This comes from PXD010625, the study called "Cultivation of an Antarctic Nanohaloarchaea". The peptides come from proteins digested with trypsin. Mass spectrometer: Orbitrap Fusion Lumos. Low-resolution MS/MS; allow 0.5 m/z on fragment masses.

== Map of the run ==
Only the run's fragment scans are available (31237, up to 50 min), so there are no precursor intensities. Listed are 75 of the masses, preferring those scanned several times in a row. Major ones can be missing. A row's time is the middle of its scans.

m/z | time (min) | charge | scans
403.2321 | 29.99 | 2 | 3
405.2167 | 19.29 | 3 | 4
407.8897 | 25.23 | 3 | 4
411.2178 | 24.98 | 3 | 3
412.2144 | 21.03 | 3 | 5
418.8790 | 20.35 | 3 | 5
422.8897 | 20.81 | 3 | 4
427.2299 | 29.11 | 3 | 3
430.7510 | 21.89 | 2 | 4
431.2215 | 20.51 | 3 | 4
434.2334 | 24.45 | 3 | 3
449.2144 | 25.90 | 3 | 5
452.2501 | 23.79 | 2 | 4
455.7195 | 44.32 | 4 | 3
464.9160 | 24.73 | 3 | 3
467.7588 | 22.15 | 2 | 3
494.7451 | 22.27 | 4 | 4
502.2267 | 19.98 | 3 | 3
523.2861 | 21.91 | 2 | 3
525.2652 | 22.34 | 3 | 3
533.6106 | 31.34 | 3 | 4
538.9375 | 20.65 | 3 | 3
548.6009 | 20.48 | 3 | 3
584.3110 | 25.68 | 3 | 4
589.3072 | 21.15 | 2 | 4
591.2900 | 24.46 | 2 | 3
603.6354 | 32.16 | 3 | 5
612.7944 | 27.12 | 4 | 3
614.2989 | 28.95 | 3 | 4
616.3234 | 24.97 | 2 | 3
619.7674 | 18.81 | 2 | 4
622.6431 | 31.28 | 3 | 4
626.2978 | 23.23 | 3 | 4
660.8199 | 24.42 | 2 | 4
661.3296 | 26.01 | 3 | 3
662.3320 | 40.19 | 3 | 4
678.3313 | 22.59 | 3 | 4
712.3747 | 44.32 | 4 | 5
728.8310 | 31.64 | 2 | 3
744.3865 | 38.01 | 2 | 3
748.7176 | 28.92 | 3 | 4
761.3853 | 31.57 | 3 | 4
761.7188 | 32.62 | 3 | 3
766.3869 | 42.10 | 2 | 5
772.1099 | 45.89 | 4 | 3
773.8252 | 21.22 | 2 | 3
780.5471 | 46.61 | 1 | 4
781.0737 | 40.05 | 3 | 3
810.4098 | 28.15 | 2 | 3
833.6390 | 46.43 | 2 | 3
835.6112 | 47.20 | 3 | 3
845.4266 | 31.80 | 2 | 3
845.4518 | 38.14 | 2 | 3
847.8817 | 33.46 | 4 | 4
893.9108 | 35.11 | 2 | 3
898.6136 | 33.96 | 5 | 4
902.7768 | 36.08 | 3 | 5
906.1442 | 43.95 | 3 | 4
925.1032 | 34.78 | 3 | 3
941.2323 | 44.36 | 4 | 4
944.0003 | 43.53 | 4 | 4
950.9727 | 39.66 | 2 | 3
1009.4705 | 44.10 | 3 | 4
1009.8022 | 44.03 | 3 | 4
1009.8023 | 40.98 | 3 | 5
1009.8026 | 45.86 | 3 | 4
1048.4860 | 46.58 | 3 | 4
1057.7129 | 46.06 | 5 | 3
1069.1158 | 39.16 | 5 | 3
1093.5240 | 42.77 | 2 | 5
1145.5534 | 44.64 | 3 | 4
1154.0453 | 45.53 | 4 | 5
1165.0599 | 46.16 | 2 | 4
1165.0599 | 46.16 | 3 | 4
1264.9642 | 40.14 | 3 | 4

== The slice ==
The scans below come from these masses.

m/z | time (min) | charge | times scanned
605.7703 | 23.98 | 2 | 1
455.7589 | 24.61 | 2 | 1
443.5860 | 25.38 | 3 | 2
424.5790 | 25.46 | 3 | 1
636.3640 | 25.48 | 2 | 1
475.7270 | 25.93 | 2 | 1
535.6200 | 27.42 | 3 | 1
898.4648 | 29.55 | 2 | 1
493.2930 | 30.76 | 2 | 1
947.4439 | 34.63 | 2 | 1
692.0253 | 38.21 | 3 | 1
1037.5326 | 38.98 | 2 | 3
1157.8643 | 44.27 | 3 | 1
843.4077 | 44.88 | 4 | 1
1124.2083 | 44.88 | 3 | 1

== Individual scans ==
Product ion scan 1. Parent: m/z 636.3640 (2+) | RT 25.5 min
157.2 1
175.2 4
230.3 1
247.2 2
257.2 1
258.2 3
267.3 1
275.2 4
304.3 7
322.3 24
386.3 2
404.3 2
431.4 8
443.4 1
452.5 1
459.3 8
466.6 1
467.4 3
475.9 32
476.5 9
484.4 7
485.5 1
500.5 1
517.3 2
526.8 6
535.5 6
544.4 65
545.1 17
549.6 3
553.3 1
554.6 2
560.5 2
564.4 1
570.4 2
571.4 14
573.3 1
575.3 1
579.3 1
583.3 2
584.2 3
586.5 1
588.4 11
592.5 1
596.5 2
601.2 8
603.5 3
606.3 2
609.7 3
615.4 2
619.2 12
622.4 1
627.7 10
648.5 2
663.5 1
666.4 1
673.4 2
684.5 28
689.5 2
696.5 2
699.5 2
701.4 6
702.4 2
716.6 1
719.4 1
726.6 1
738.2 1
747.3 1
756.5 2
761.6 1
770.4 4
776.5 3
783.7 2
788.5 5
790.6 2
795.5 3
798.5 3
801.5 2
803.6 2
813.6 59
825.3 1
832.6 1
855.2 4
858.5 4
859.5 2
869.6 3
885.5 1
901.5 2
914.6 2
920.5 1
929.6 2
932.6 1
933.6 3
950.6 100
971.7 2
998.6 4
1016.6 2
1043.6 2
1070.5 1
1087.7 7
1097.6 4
Peak annotations: 175.2 = y1, 484.4 = y4, 571.4 = y5, 684.5 = y6, 813.6 = y7, 950.6 = y8, 475.9 = y8++, 1087.7 = y9, 544.4 = y9++, 322.3 = b3, 459.3 = b4, 588.4 = b5, 701.4 = b6, 788.5 = b7, 998.6 = b9, 1097.6 = b10, 467.4 = y4-NH3, 795.5 = y7-H2O, 933.6 = y8-NH3, 304.3 = b3-H2O, 770.4 = b7-H2O, 431.4 = a4, 627.7 = p-H2O++, 485.5 = y4 isotope, 702.4 = b6 isotope
Peptide call: ALHHELSPLVR (confidence 0.99)

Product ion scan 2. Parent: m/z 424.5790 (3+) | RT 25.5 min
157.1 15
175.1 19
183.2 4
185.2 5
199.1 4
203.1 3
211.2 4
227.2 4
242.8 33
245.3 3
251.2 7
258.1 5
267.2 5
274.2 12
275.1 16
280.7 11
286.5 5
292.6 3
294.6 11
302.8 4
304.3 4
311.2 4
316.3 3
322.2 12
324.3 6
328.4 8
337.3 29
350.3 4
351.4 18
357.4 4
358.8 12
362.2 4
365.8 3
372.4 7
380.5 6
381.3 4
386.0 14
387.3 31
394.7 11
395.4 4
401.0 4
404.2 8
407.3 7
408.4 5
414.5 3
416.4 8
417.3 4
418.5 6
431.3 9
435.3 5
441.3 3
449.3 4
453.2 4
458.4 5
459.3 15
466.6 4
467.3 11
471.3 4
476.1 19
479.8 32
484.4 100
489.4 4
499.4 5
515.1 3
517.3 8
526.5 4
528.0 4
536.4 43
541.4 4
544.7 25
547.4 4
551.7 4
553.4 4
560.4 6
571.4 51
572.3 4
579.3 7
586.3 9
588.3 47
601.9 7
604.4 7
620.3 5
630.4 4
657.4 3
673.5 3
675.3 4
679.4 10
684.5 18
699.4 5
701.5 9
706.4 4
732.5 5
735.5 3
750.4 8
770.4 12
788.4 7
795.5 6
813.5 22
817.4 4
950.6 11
Same neutral mass as scan 1, in a different charge state and at about the same time. Shared peaks include scan 1's y1, y4, y5, y6, y7, y8, y8++ and y9++.
Peak annotations: 175.1 = y1, 274.2 = y2, 387.3 = y3, 484.4 = y4, 242.8 = y4++, 571.4 = y5, 684.5 = y6, 813.5 = y7, 407.3 = y7++, 950.6 = y8, 476.1 = y8++, 544.7 = y9++, 185.2 = b2, 322.2 = b3, 459.3 = b4, 588.3 = b5, 294.6 = b5++, 701.5 = b6, 351.4 = b6++, 788.4 = b7, 394.7 = b7++, 441.3 = b4-H2O, 770.4 = b7-H2O, 386.0 = b7-H2O++, 431.3 = a4, 157.1 = a2 or y1-H2O, 572.3 = y5 isotope
Peptide call: ALHHELSPLVR (confidence 0.99)

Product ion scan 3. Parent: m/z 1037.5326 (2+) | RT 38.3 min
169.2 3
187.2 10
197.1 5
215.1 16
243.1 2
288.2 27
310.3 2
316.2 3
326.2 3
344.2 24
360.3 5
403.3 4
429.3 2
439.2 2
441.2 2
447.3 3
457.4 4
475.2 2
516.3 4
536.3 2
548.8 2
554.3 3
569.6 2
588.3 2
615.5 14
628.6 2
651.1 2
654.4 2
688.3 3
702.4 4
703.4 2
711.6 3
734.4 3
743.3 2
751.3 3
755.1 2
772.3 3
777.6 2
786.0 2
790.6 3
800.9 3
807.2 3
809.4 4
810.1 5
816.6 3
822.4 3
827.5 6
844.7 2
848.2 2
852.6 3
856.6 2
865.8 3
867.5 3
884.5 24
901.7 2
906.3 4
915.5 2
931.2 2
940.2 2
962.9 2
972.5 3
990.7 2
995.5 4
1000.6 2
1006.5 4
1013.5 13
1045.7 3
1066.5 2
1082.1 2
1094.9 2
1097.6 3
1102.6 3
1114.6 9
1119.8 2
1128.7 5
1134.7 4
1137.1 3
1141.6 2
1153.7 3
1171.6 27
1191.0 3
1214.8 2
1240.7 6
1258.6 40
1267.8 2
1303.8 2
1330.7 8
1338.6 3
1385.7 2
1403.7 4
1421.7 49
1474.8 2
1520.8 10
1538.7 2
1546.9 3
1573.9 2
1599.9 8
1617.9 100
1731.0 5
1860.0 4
Peak annotations: 288.2 = y2, 403.3 = y3, 516.3 = y4, 615.5 = y5, 827.5 = y7, 884.5 = y8, 1013.5 = y9, 1114.6 = y10, 1171.6 = y11, 1258.6 = y12, 1421.7 = y13, 711.6 = y13++, 1520.8 = y14, 1617.9 = y15, 1731.0 = y16, 1860.0 = y17, 215.1 = b2, 344.2 = b3, 457.4 = b4, 554.3 = b5, 816.6 = b7, 867.5 = y8-NH3, 995.5 = y9-H2O, 1097.6 = y10-NH3, 1240.7 = y12-H2O, 1403.7 = y13-H2O, 1599.9 = y15-H2O, 197.1 = b2-H2O, 326.2 = b3-H2O, 536.3 = b5-H2O, 187.2 = a2, 316.2 = a3, 429.3 = a4
Peptide call: TLELPVYSGTEGPDVIDIR (confidence 0.90)

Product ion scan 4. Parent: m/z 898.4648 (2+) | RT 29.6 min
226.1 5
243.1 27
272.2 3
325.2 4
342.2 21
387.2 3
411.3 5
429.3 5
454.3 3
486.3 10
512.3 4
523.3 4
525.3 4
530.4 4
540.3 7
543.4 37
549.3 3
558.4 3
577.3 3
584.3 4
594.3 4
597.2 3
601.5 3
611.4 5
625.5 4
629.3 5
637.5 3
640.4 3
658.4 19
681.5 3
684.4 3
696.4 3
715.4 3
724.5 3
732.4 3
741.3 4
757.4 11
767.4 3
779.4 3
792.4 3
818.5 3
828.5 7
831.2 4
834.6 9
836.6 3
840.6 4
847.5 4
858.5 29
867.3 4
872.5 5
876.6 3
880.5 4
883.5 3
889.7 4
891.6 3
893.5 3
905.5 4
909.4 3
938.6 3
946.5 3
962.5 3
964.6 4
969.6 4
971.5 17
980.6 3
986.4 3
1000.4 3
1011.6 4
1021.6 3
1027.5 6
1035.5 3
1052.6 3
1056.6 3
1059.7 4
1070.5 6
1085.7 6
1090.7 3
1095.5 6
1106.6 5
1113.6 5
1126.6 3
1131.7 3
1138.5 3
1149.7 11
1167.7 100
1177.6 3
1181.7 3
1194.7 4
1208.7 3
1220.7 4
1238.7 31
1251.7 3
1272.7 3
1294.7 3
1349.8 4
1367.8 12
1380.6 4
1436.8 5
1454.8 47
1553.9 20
Peak annotations: 486.3 = y6, 543.4 = y7, 658.4 = y8, 757.4 = y9, 858.5 = y10, 971.5 = y11, 1167.7 = y13, 1238.7 = y14, 1367.8 = y15, 684.4 = y15++, 1454.8 = y16, 1553.9 = y17, 243.1 = b2, 342.2 = b3, 429.3 = b4, 558.4 = b5, 629.3 = b6, 938.6 = b9, 525.3 = y7-H2O, 640.4 = y8-H2O, 840.6 = y10-H2O, 1052.6 = y12-H2O, 1149.7 = y13-H2O, 1220.7 = y14-H2O, 1349.8 = y15-H2O, 226.1 = b2-NH3, 325.2 = b3-NH3, 411.3 = b4-H2O, 540.3 = b5-H2O, 1021.6 = b10-H2O, 530.4 = a5, 1011.6 = a10
Peptide call: NQVSEAPVITVDGPGGAGK (confidence 0.99)

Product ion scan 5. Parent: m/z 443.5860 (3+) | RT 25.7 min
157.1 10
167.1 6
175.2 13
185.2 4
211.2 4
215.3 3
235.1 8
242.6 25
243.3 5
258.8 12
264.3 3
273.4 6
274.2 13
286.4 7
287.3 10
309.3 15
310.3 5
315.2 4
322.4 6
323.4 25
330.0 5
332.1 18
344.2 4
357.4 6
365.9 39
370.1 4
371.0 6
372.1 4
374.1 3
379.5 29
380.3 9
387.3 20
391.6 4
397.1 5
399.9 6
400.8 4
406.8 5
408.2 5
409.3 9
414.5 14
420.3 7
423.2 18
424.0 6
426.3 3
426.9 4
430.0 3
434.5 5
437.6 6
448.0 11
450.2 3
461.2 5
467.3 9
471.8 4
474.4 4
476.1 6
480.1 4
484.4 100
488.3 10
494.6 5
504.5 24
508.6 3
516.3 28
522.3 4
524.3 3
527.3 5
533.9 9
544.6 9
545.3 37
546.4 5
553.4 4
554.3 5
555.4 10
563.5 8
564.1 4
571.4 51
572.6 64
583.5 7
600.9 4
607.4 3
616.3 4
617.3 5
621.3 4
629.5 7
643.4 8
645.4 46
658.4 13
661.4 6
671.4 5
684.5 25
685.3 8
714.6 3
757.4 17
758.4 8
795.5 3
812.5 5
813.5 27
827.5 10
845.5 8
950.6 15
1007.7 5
Against scan 2, the neutral mass is about 57.02 Da heavier. The peaks in common include that scan's b2, y1, y2, y3, y4, y5, y6 and y7. Moved by the same mass, divided by the ion's charge: that scan's b4 to 516.3, b5 to 645.4, b5++ to 323.4, b7 to 845.5, b7++ to 423.2.
Peak annotations: 175.2 = y1, 274.2 = y2, 387.3 = y3, 484.4 = y4, 571.4 = y5, 286.4 = y5++, 684.5 = y6, 813.5 = y7, 1007.7 = y8, 504.5 = y8++, 572.6 = y9++, 629.5 = y10++, 185.2 = b2, 516.3 = b4, 258.8 = b4++, 645.4 = b5, 323.4 = b5++, 845.5 = b7, 423.2 = b7++, 471.8 = b8++, 467.3 = y4-NH3, 827.5 = b7-H2O, 488.3 = a4, 157.1 = y1-H2O or a2, 685.3 = y6 isotope
Peptide call: ALHH[+57.0215]ELSPLVR (confidence 0.70); else ALH[+57.0215]HELSPLVR (confidence 0.05)
The doubt is over which residue is modified.

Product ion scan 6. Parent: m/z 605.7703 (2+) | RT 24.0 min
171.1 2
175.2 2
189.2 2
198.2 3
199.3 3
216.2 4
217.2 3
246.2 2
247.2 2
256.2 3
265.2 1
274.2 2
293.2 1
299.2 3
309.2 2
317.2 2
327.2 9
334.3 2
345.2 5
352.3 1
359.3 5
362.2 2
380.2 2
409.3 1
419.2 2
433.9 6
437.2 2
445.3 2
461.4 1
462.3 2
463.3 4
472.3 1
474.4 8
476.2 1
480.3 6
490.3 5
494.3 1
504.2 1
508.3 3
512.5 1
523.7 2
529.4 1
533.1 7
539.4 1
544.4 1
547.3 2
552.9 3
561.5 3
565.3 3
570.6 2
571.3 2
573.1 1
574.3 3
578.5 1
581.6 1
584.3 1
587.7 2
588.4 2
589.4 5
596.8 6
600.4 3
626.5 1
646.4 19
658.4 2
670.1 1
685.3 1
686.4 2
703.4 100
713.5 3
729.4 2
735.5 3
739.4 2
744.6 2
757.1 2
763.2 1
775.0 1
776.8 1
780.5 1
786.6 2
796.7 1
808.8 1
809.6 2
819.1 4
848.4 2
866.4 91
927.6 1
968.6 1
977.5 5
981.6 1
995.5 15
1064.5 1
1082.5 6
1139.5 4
Peak annotations: 246.2 = y2, 359.3 = y3, 474.4 = y4, 589.4 = y5, 646.4 = y6, 703.4 = y7, 866.4 = y8, 433.9 = y8++, 995.5 = y9, 1082.5 = y10, 1139.5 = y11, 216.2 = b3, 345.2 = b4, 508.3 = b5, 565.3 = b6, 686.4 = y7-NH3, 977.5 = y9-H2O, 198.2 = b3-H2O, 327.2 = b4-H2O, 490.3 = b5-H2O, 547.3 = b6-H2O, 317.2 = a4, 480.3 = a5, 596.8 = p-H2O++
Peptide call: AGSEYGGDDLAR (confidence 0.99)

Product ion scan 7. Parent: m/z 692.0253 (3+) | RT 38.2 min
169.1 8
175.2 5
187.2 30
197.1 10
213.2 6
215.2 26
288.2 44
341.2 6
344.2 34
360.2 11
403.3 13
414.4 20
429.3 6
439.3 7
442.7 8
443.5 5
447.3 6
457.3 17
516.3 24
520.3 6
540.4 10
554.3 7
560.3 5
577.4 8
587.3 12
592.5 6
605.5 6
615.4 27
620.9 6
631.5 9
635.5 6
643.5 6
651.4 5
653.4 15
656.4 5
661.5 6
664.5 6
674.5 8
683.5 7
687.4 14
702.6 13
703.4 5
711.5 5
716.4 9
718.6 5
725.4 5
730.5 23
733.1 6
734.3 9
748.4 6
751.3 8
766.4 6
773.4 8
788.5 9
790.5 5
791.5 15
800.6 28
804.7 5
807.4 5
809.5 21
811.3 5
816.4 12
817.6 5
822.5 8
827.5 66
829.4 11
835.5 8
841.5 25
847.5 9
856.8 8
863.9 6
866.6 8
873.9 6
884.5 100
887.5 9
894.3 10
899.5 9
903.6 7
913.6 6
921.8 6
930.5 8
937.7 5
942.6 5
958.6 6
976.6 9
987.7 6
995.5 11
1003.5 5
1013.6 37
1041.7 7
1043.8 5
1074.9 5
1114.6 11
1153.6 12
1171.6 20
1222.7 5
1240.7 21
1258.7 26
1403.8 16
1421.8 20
Same neutral mass as scan 3, at another charge and at about the same time. The peaks in common include scan 3's y7, y8, y9, y10, y11, y12, y13 and y13++.
Peak annotations: 175.2 = y1, 288.2 = y2, 403.3 = y3, 516.3 = y4, 615.4 = y5, 730.5 = y6, 827.5 = y7, 414.4 = y7++, 884.5 = y8, 1013.6 = y9, 1114.6 = y10, 1171.6 = y11, 1258.7 = y12, 1421.8 = y13, 711.5 = y13++, 930.5 = y17++, 215.2 = b2, 344.2 = b3, 457.3 = b4, 554.3 = b5, 653.4 = b6, 816.4 = b7, 903.6 = b8, 894.3 = b17++, 995.5 = y9-H2O, 1153.6 = y11-H2O, 1240.7 = y12-H2O, 702.6 = y13-H2O++, 800.6 = y15-H2O++, 197.1 = b2-H2O, 439.3 = b4-H2O, 635.5 = b6-H2O, 187.2 = a2, 429.3 = a4, 809.5 = y15++ or y7-H2O, 817.6 = b7 isotope
Peptide call: TLELPVYSGTEGPDVIDIR (confidence 0.99)

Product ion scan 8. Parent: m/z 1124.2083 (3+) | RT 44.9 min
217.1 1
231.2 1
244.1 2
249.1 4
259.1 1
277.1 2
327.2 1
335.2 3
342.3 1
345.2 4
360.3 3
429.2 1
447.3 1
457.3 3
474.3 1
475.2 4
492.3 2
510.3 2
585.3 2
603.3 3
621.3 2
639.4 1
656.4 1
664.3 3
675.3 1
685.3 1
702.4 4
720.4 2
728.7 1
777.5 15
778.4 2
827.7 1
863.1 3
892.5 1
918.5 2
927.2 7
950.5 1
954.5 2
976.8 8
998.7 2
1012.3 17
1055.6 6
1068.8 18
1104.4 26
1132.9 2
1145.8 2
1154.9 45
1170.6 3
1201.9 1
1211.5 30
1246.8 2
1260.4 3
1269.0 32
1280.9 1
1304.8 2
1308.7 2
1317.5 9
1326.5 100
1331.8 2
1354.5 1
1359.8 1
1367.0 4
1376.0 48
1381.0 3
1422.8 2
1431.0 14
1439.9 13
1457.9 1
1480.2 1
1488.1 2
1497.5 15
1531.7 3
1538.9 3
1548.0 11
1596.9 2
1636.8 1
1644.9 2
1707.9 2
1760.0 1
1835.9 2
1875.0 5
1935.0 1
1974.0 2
Peak annotations: 335.2 = y2, 664.3 = y5, 777.5 = y6, 1055.6 = y8, 1170.6 = y9, 863.1 = y14++, 927.2 = y15++, 976.8 = y16++, 1012.3 = y17++, 1068.8 = y18++, 1104.4 = y19++, 1154.9 = y20++, 1211.5 = y21++, 1269.0 = y22++, 1376.0 = y24++, 1439.9 = y25++, 1497.5 = y26++, 1548.0 = y27++, 621.3 = b5, 1145.8 = y20-H2O++, 1317.5 = y23-H2O++, 1367.0 = y24-H2O++, 1431.0 = y25-H2O++, 1538.9 = y27-H2O++, 360.3 = b3-H2O, 475.2 = b4-H2O, 603.3 = b5-H2O, 702.4 = b6-H2O, 1331.8 = b12-NH3, 249.1 = a2, 1326.5 = y23++ or y10, 778.4 = y6 isotope
Peptide call: EFTDQVDDLTALAVQAVVERDYDLTVEC[+57.0215]R (confidence 0.99)

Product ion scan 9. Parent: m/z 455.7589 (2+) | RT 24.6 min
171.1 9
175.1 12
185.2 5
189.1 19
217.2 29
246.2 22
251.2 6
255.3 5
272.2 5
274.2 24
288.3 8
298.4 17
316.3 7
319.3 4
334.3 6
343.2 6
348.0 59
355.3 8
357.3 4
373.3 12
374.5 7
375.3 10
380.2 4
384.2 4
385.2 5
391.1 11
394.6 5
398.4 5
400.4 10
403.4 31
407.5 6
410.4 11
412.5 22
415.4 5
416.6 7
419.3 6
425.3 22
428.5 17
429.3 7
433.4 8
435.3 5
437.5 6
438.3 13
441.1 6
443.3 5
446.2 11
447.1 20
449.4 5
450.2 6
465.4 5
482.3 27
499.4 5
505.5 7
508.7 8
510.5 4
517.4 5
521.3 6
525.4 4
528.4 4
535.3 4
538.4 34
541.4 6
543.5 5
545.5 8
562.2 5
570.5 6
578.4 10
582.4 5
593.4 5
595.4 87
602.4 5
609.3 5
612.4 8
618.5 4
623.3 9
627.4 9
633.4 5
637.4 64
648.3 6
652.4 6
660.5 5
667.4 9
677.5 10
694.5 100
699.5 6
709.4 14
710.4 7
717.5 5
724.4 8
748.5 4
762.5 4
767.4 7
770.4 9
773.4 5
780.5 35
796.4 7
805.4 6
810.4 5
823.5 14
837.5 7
Peak annotations: 288.3 = y2, 425.3 = y3, 482.3 = y4, 595.4 = y5, 298.4 = y5++, 823.5 = y7, 412.5 = y7++, 316.3 = b3, 623.3 = b6, 578.4 = y5-NH3, 403.4 = y7-H2O++, 175.1 = y1 or a2, 447.1 = p-H2O++
Peptide call: SDILGHLR (confidence 0.75)

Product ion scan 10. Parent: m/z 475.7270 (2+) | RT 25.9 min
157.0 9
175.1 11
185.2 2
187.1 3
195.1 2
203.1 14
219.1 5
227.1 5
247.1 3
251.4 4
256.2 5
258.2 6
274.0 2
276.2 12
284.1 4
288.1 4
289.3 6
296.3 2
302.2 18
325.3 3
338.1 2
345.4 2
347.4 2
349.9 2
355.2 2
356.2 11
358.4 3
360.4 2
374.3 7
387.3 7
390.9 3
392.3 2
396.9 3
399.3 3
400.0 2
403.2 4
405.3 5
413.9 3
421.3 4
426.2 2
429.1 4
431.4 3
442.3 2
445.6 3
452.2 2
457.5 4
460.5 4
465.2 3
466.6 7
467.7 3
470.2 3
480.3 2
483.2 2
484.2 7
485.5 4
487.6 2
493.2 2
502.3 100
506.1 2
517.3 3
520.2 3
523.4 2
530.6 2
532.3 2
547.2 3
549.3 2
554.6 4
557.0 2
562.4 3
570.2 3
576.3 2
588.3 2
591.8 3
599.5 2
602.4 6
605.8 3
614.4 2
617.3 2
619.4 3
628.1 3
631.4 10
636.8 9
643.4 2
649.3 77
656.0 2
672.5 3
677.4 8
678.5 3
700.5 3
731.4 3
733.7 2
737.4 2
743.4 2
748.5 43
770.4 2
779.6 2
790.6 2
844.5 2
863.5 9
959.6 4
Peak annotations: 276.2 = y2, 405.3 = y3, 502.3 = y4, 649.3 = y5, 748.5 = y6, 863.5 = y7, 203.1 = b2, 302.2 = b3, 258.2 = y2-H2O, 484.2 = y4-H2O, 631.4 = y5-H2O, 731.4 = y6-NH3, 284.1 = b3-H2O, 175.1 = a2
Peptide call: SDVFPEEK (confidence 0.99)

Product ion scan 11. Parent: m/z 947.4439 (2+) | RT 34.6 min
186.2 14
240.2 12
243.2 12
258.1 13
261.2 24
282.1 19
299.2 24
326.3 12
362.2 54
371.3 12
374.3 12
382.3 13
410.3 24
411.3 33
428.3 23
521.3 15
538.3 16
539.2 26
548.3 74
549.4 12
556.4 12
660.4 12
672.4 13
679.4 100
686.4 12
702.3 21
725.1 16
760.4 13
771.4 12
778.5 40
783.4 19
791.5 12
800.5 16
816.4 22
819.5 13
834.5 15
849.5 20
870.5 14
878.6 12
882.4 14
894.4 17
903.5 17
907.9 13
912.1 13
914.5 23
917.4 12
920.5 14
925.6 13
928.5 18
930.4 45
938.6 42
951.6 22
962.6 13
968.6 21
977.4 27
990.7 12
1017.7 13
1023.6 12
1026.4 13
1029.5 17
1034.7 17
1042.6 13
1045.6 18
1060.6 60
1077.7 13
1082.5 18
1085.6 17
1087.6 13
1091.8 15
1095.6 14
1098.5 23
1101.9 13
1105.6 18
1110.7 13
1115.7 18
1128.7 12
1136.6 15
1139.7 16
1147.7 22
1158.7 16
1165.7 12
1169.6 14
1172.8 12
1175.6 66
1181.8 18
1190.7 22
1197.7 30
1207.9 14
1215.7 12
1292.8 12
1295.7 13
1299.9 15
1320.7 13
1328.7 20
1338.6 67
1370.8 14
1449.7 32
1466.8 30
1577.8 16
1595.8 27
Peak annotations: 261.2 = y3, 362.2 = y4, 548.3 = y5, 679.4 = y6, 778.5 = y7, 849.5 = y8, 1060.6 = y10, 1175.6 = y11, 1338.6 = y12, 1466.8 = y13, 1595.8 = y14, 186.2 = b2, 299.2 = b3, 428.3 = b4, 556.4 = b5, 834.5 = b7, 1045.6 = b9, 1215.7 = b11, 243.2 = y3-H2O, 760.4 = y7-H2O, 928.5 = y9-H2O, 1042.6 = y10-H2O, 1449.7 = y13-NH3, 282.1 = b3-NH3, 410.3 = b4-H2O, 411.3 = b4-NH3, 538.3 = b5-H2O, 539.2 = b5-NH3, 702.3 = b6-NH3, 816.4 = b7-H2O, 930.4 = b8-H2O, 1098.5 = b10-H2O, 1197.7 = b11-H2O, 1328.7 = b12-H2O, 920.5 = a8, 938.6 = p-H2O++, 549.4 = y5 isotope
Peptide call: QGLEQYDNPAVMWTGGK (confidence 0.99)

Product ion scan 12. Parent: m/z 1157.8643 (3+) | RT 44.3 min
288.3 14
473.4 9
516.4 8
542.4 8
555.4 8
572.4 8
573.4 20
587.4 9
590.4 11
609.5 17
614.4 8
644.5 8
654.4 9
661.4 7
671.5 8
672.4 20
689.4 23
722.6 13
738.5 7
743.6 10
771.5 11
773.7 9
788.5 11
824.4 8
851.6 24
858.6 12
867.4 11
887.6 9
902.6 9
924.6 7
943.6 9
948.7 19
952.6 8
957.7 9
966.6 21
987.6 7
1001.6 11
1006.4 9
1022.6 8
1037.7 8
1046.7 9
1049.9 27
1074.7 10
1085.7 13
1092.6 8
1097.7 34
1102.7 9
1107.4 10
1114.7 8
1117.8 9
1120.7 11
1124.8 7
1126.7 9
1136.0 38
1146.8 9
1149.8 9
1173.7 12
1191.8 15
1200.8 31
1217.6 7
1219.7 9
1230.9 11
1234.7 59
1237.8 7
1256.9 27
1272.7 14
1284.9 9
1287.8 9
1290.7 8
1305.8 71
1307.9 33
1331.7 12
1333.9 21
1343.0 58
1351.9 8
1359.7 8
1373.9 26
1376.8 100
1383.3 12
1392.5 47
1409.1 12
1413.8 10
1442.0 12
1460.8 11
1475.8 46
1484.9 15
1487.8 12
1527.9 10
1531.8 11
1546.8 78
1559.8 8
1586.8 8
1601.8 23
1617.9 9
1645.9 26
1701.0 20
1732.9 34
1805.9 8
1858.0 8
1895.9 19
Peak annotations: 609.5 = y5, 722.6 = y6, 851.6 = y7, 966.6 = y8, 1097.7 = y9, 1234.7 = y10, 1305.8 = y11, 1376.8 = y12, 1475.8 = y13, 1546.8 = y14, 1645.9 = y15, 1732.9 = y16, 867.4 = y16++, 1895.9 = y17, 948.7 = y17++, 1006.4 = y18++, 1049.9 = y19++, 1107.4 = y20++, 1136.0 = y21++, 1256.9 = y23++, 1343.0 = y25++, 1392.5 = y26++, 1442.0 = y27++, 288.3 = b3, 590.4 = b6, 689.4 = b7, 788.5 = b8, 1460.8 = b29++, 1217.6 = y10-NH3, 1359.7 = y12-NH3, 1126.7 = y21-H2O++, 1333.9 = y25-H2O++, 1383.3 = y26-H2O++, 672.4 = b7-NH3, 771.5 = b8-NH3, 943.6 = b10-NH3, 1559.8 = b16-NH3, 661.4 = a7
Peptide call: TDAMGNVVATLEGDSDYSVAVAAHMDEIGFMVR (confidence 0.99)

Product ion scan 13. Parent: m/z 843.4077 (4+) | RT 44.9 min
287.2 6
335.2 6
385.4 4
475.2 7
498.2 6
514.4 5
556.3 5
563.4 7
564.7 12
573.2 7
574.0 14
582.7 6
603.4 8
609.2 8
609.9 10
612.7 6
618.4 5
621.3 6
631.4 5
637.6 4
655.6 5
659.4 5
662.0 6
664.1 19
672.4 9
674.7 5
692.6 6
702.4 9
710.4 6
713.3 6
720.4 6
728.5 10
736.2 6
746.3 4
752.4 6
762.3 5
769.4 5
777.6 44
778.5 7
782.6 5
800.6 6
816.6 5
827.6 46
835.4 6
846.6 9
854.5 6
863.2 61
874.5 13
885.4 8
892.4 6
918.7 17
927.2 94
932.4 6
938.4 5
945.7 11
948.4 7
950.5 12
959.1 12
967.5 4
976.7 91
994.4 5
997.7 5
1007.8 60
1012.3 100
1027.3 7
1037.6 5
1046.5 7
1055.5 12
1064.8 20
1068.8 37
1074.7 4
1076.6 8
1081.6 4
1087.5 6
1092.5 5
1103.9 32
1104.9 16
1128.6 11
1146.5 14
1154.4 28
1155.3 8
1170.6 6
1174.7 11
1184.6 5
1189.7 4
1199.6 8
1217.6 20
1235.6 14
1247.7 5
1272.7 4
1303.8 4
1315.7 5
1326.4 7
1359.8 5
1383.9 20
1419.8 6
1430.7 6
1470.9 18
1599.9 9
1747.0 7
Same neutral mass as scan 8, at another charge and at about the same time. Shared peaks include that scan's y6, y8, y9, y14++, y15++, y16++, y17++ and y18++.
Peak annotations: 335.2 = y2, 563.4 = y4, 777.6 = y6, 892.4 = y7, 1055.5 = y8, 1170.6 = y9, 728.5 = y11++, 827.6 = y13++, 863.2 = y14++, 927.2 = y15++, 976.7 = y16++, 1012.3 = y17++, 1068.8 = y18++, 1103.9 = y19++, 846.6 = y22+++, 1326.4 = y23++, 621.3 = b5, 720.4 = b6, 835.4 = b7, 950.5 = b8, 1235.6 = b11, 1419.8 = b13, 874.5 = y7-H2O, 1037.6 = y8-H2O, 475.2 = b4-H2O, 603.4 = b5-H2O, 702.4 = b6-H2O, 932.4 = b8-H2O, 1046.5 = b9-NH3, 1146.5 = b10-H2O, 1217.6 = b11-H2O, 664.1 = y10++ or y5, 778.5 = y6 isotope
Peptide call: EFTDQVDDLTALAVQAVVERDYDLTVEC[+57.0215]R (confidence 0.99)

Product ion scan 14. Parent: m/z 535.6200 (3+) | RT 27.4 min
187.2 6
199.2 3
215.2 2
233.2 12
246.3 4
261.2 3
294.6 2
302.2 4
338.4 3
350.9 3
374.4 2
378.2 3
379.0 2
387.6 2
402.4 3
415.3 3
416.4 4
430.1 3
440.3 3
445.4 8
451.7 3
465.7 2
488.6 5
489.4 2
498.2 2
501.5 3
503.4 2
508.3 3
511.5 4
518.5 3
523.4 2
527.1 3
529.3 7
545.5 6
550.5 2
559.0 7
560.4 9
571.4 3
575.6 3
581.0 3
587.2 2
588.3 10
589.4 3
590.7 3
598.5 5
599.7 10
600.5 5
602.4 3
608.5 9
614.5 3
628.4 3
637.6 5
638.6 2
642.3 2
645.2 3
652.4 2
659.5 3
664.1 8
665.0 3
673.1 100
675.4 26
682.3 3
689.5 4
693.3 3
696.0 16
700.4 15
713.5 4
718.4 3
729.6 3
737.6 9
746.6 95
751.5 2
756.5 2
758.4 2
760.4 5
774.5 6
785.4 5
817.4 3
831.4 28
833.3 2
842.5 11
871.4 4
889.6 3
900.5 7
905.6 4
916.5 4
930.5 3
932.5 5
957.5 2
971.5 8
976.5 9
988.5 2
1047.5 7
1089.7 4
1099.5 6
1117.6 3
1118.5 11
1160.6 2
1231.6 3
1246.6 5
Peak annotations: 374.4 = y3, 445.4 = y4, 560.4 = y5, 675.4 = y6, 774.5 = y7, 905.6 = y8, 1117.6 = y10, 673.1 = y12++, 746.6 = y13++, 261.2 = b2, 700.4 = b6, 831.4 = b7, 930.5 = b8, 1160.6 = b10, 1231.6 = b11, 664.1 = y12-H2O++, 737.6 = y13-H2O++, 233.2 = a2
Peptide call: LFARPDMVDDAKVK (confidence 0.99)

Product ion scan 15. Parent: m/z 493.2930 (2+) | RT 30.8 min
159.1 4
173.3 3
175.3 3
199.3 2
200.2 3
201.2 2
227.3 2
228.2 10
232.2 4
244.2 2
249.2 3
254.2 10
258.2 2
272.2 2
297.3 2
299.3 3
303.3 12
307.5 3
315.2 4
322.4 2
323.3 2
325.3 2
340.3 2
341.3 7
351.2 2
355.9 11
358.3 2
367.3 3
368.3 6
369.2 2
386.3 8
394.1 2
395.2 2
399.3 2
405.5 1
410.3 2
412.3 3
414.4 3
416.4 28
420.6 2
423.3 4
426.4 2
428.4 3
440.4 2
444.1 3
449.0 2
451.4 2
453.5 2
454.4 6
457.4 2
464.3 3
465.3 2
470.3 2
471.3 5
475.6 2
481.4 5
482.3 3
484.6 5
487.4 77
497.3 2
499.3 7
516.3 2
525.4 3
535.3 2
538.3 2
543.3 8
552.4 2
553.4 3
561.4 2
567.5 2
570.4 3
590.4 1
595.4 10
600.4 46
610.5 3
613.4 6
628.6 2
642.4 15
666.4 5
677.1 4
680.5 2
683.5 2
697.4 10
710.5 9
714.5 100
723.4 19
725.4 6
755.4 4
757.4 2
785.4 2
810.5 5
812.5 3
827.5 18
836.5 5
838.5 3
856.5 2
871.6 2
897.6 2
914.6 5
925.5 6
Peak annotations: 175.3 = y1, 232.2 = y2, 303.3 = y3, 416.4 = y4, 487.4 = y5, 600.4 = y6, 714.5 = y7, 827.5 = y8, 914.6 = y9, 159.1 = b2, 272.2 = b3, 386.3 = b4, 499.3 = b5, 570.4 = b6, 697.4 = y7-NH3, 254.2 = b3-H2O, 368.3 = b4-H2O, 481.4 = b5-H2O, 552.4 = b6-H2O, 553.4 = b6-NH3, 666.4 = b7-NH3, 358.3 = a4, 471.3 = a5
Peptide call: ASINLALAGR (confidence 0.99)

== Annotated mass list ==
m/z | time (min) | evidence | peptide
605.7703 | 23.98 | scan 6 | AGSEYGGDDLAR
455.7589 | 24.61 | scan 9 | SDILGHLR (uncertain)
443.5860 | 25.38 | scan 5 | ALHH[+57.0215]ELSPLVR (uncertain)
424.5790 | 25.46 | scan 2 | ALHHELSPLVR
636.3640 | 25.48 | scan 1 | ALHHELSPLVR
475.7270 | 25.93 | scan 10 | SDVFPEEK
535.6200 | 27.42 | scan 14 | LFARPDMVDDAKVK
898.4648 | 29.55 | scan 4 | NQVSEAPVITVDGPGGAGK
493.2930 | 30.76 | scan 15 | ASINLALAGR
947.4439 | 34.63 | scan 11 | QGLEQYDNPAVMWTGGK
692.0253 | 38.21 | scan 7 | TLELPVYSGTEGPDVIDIR
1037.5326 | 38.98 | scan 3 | TLELPVYSGTEGPDVIDIR
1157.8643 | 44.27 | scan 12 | TDAMGNVVATLEGDSDYSVAVAAHMDEIGFMVR
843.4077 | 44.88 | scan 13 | EFTDQVDDLTALAVQAVVERDYDLTVEC[+57.0215]R
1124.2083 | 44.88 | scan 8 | EFTDQVDDLTALAVQAVVERDYDLTVEC[+57.0215]R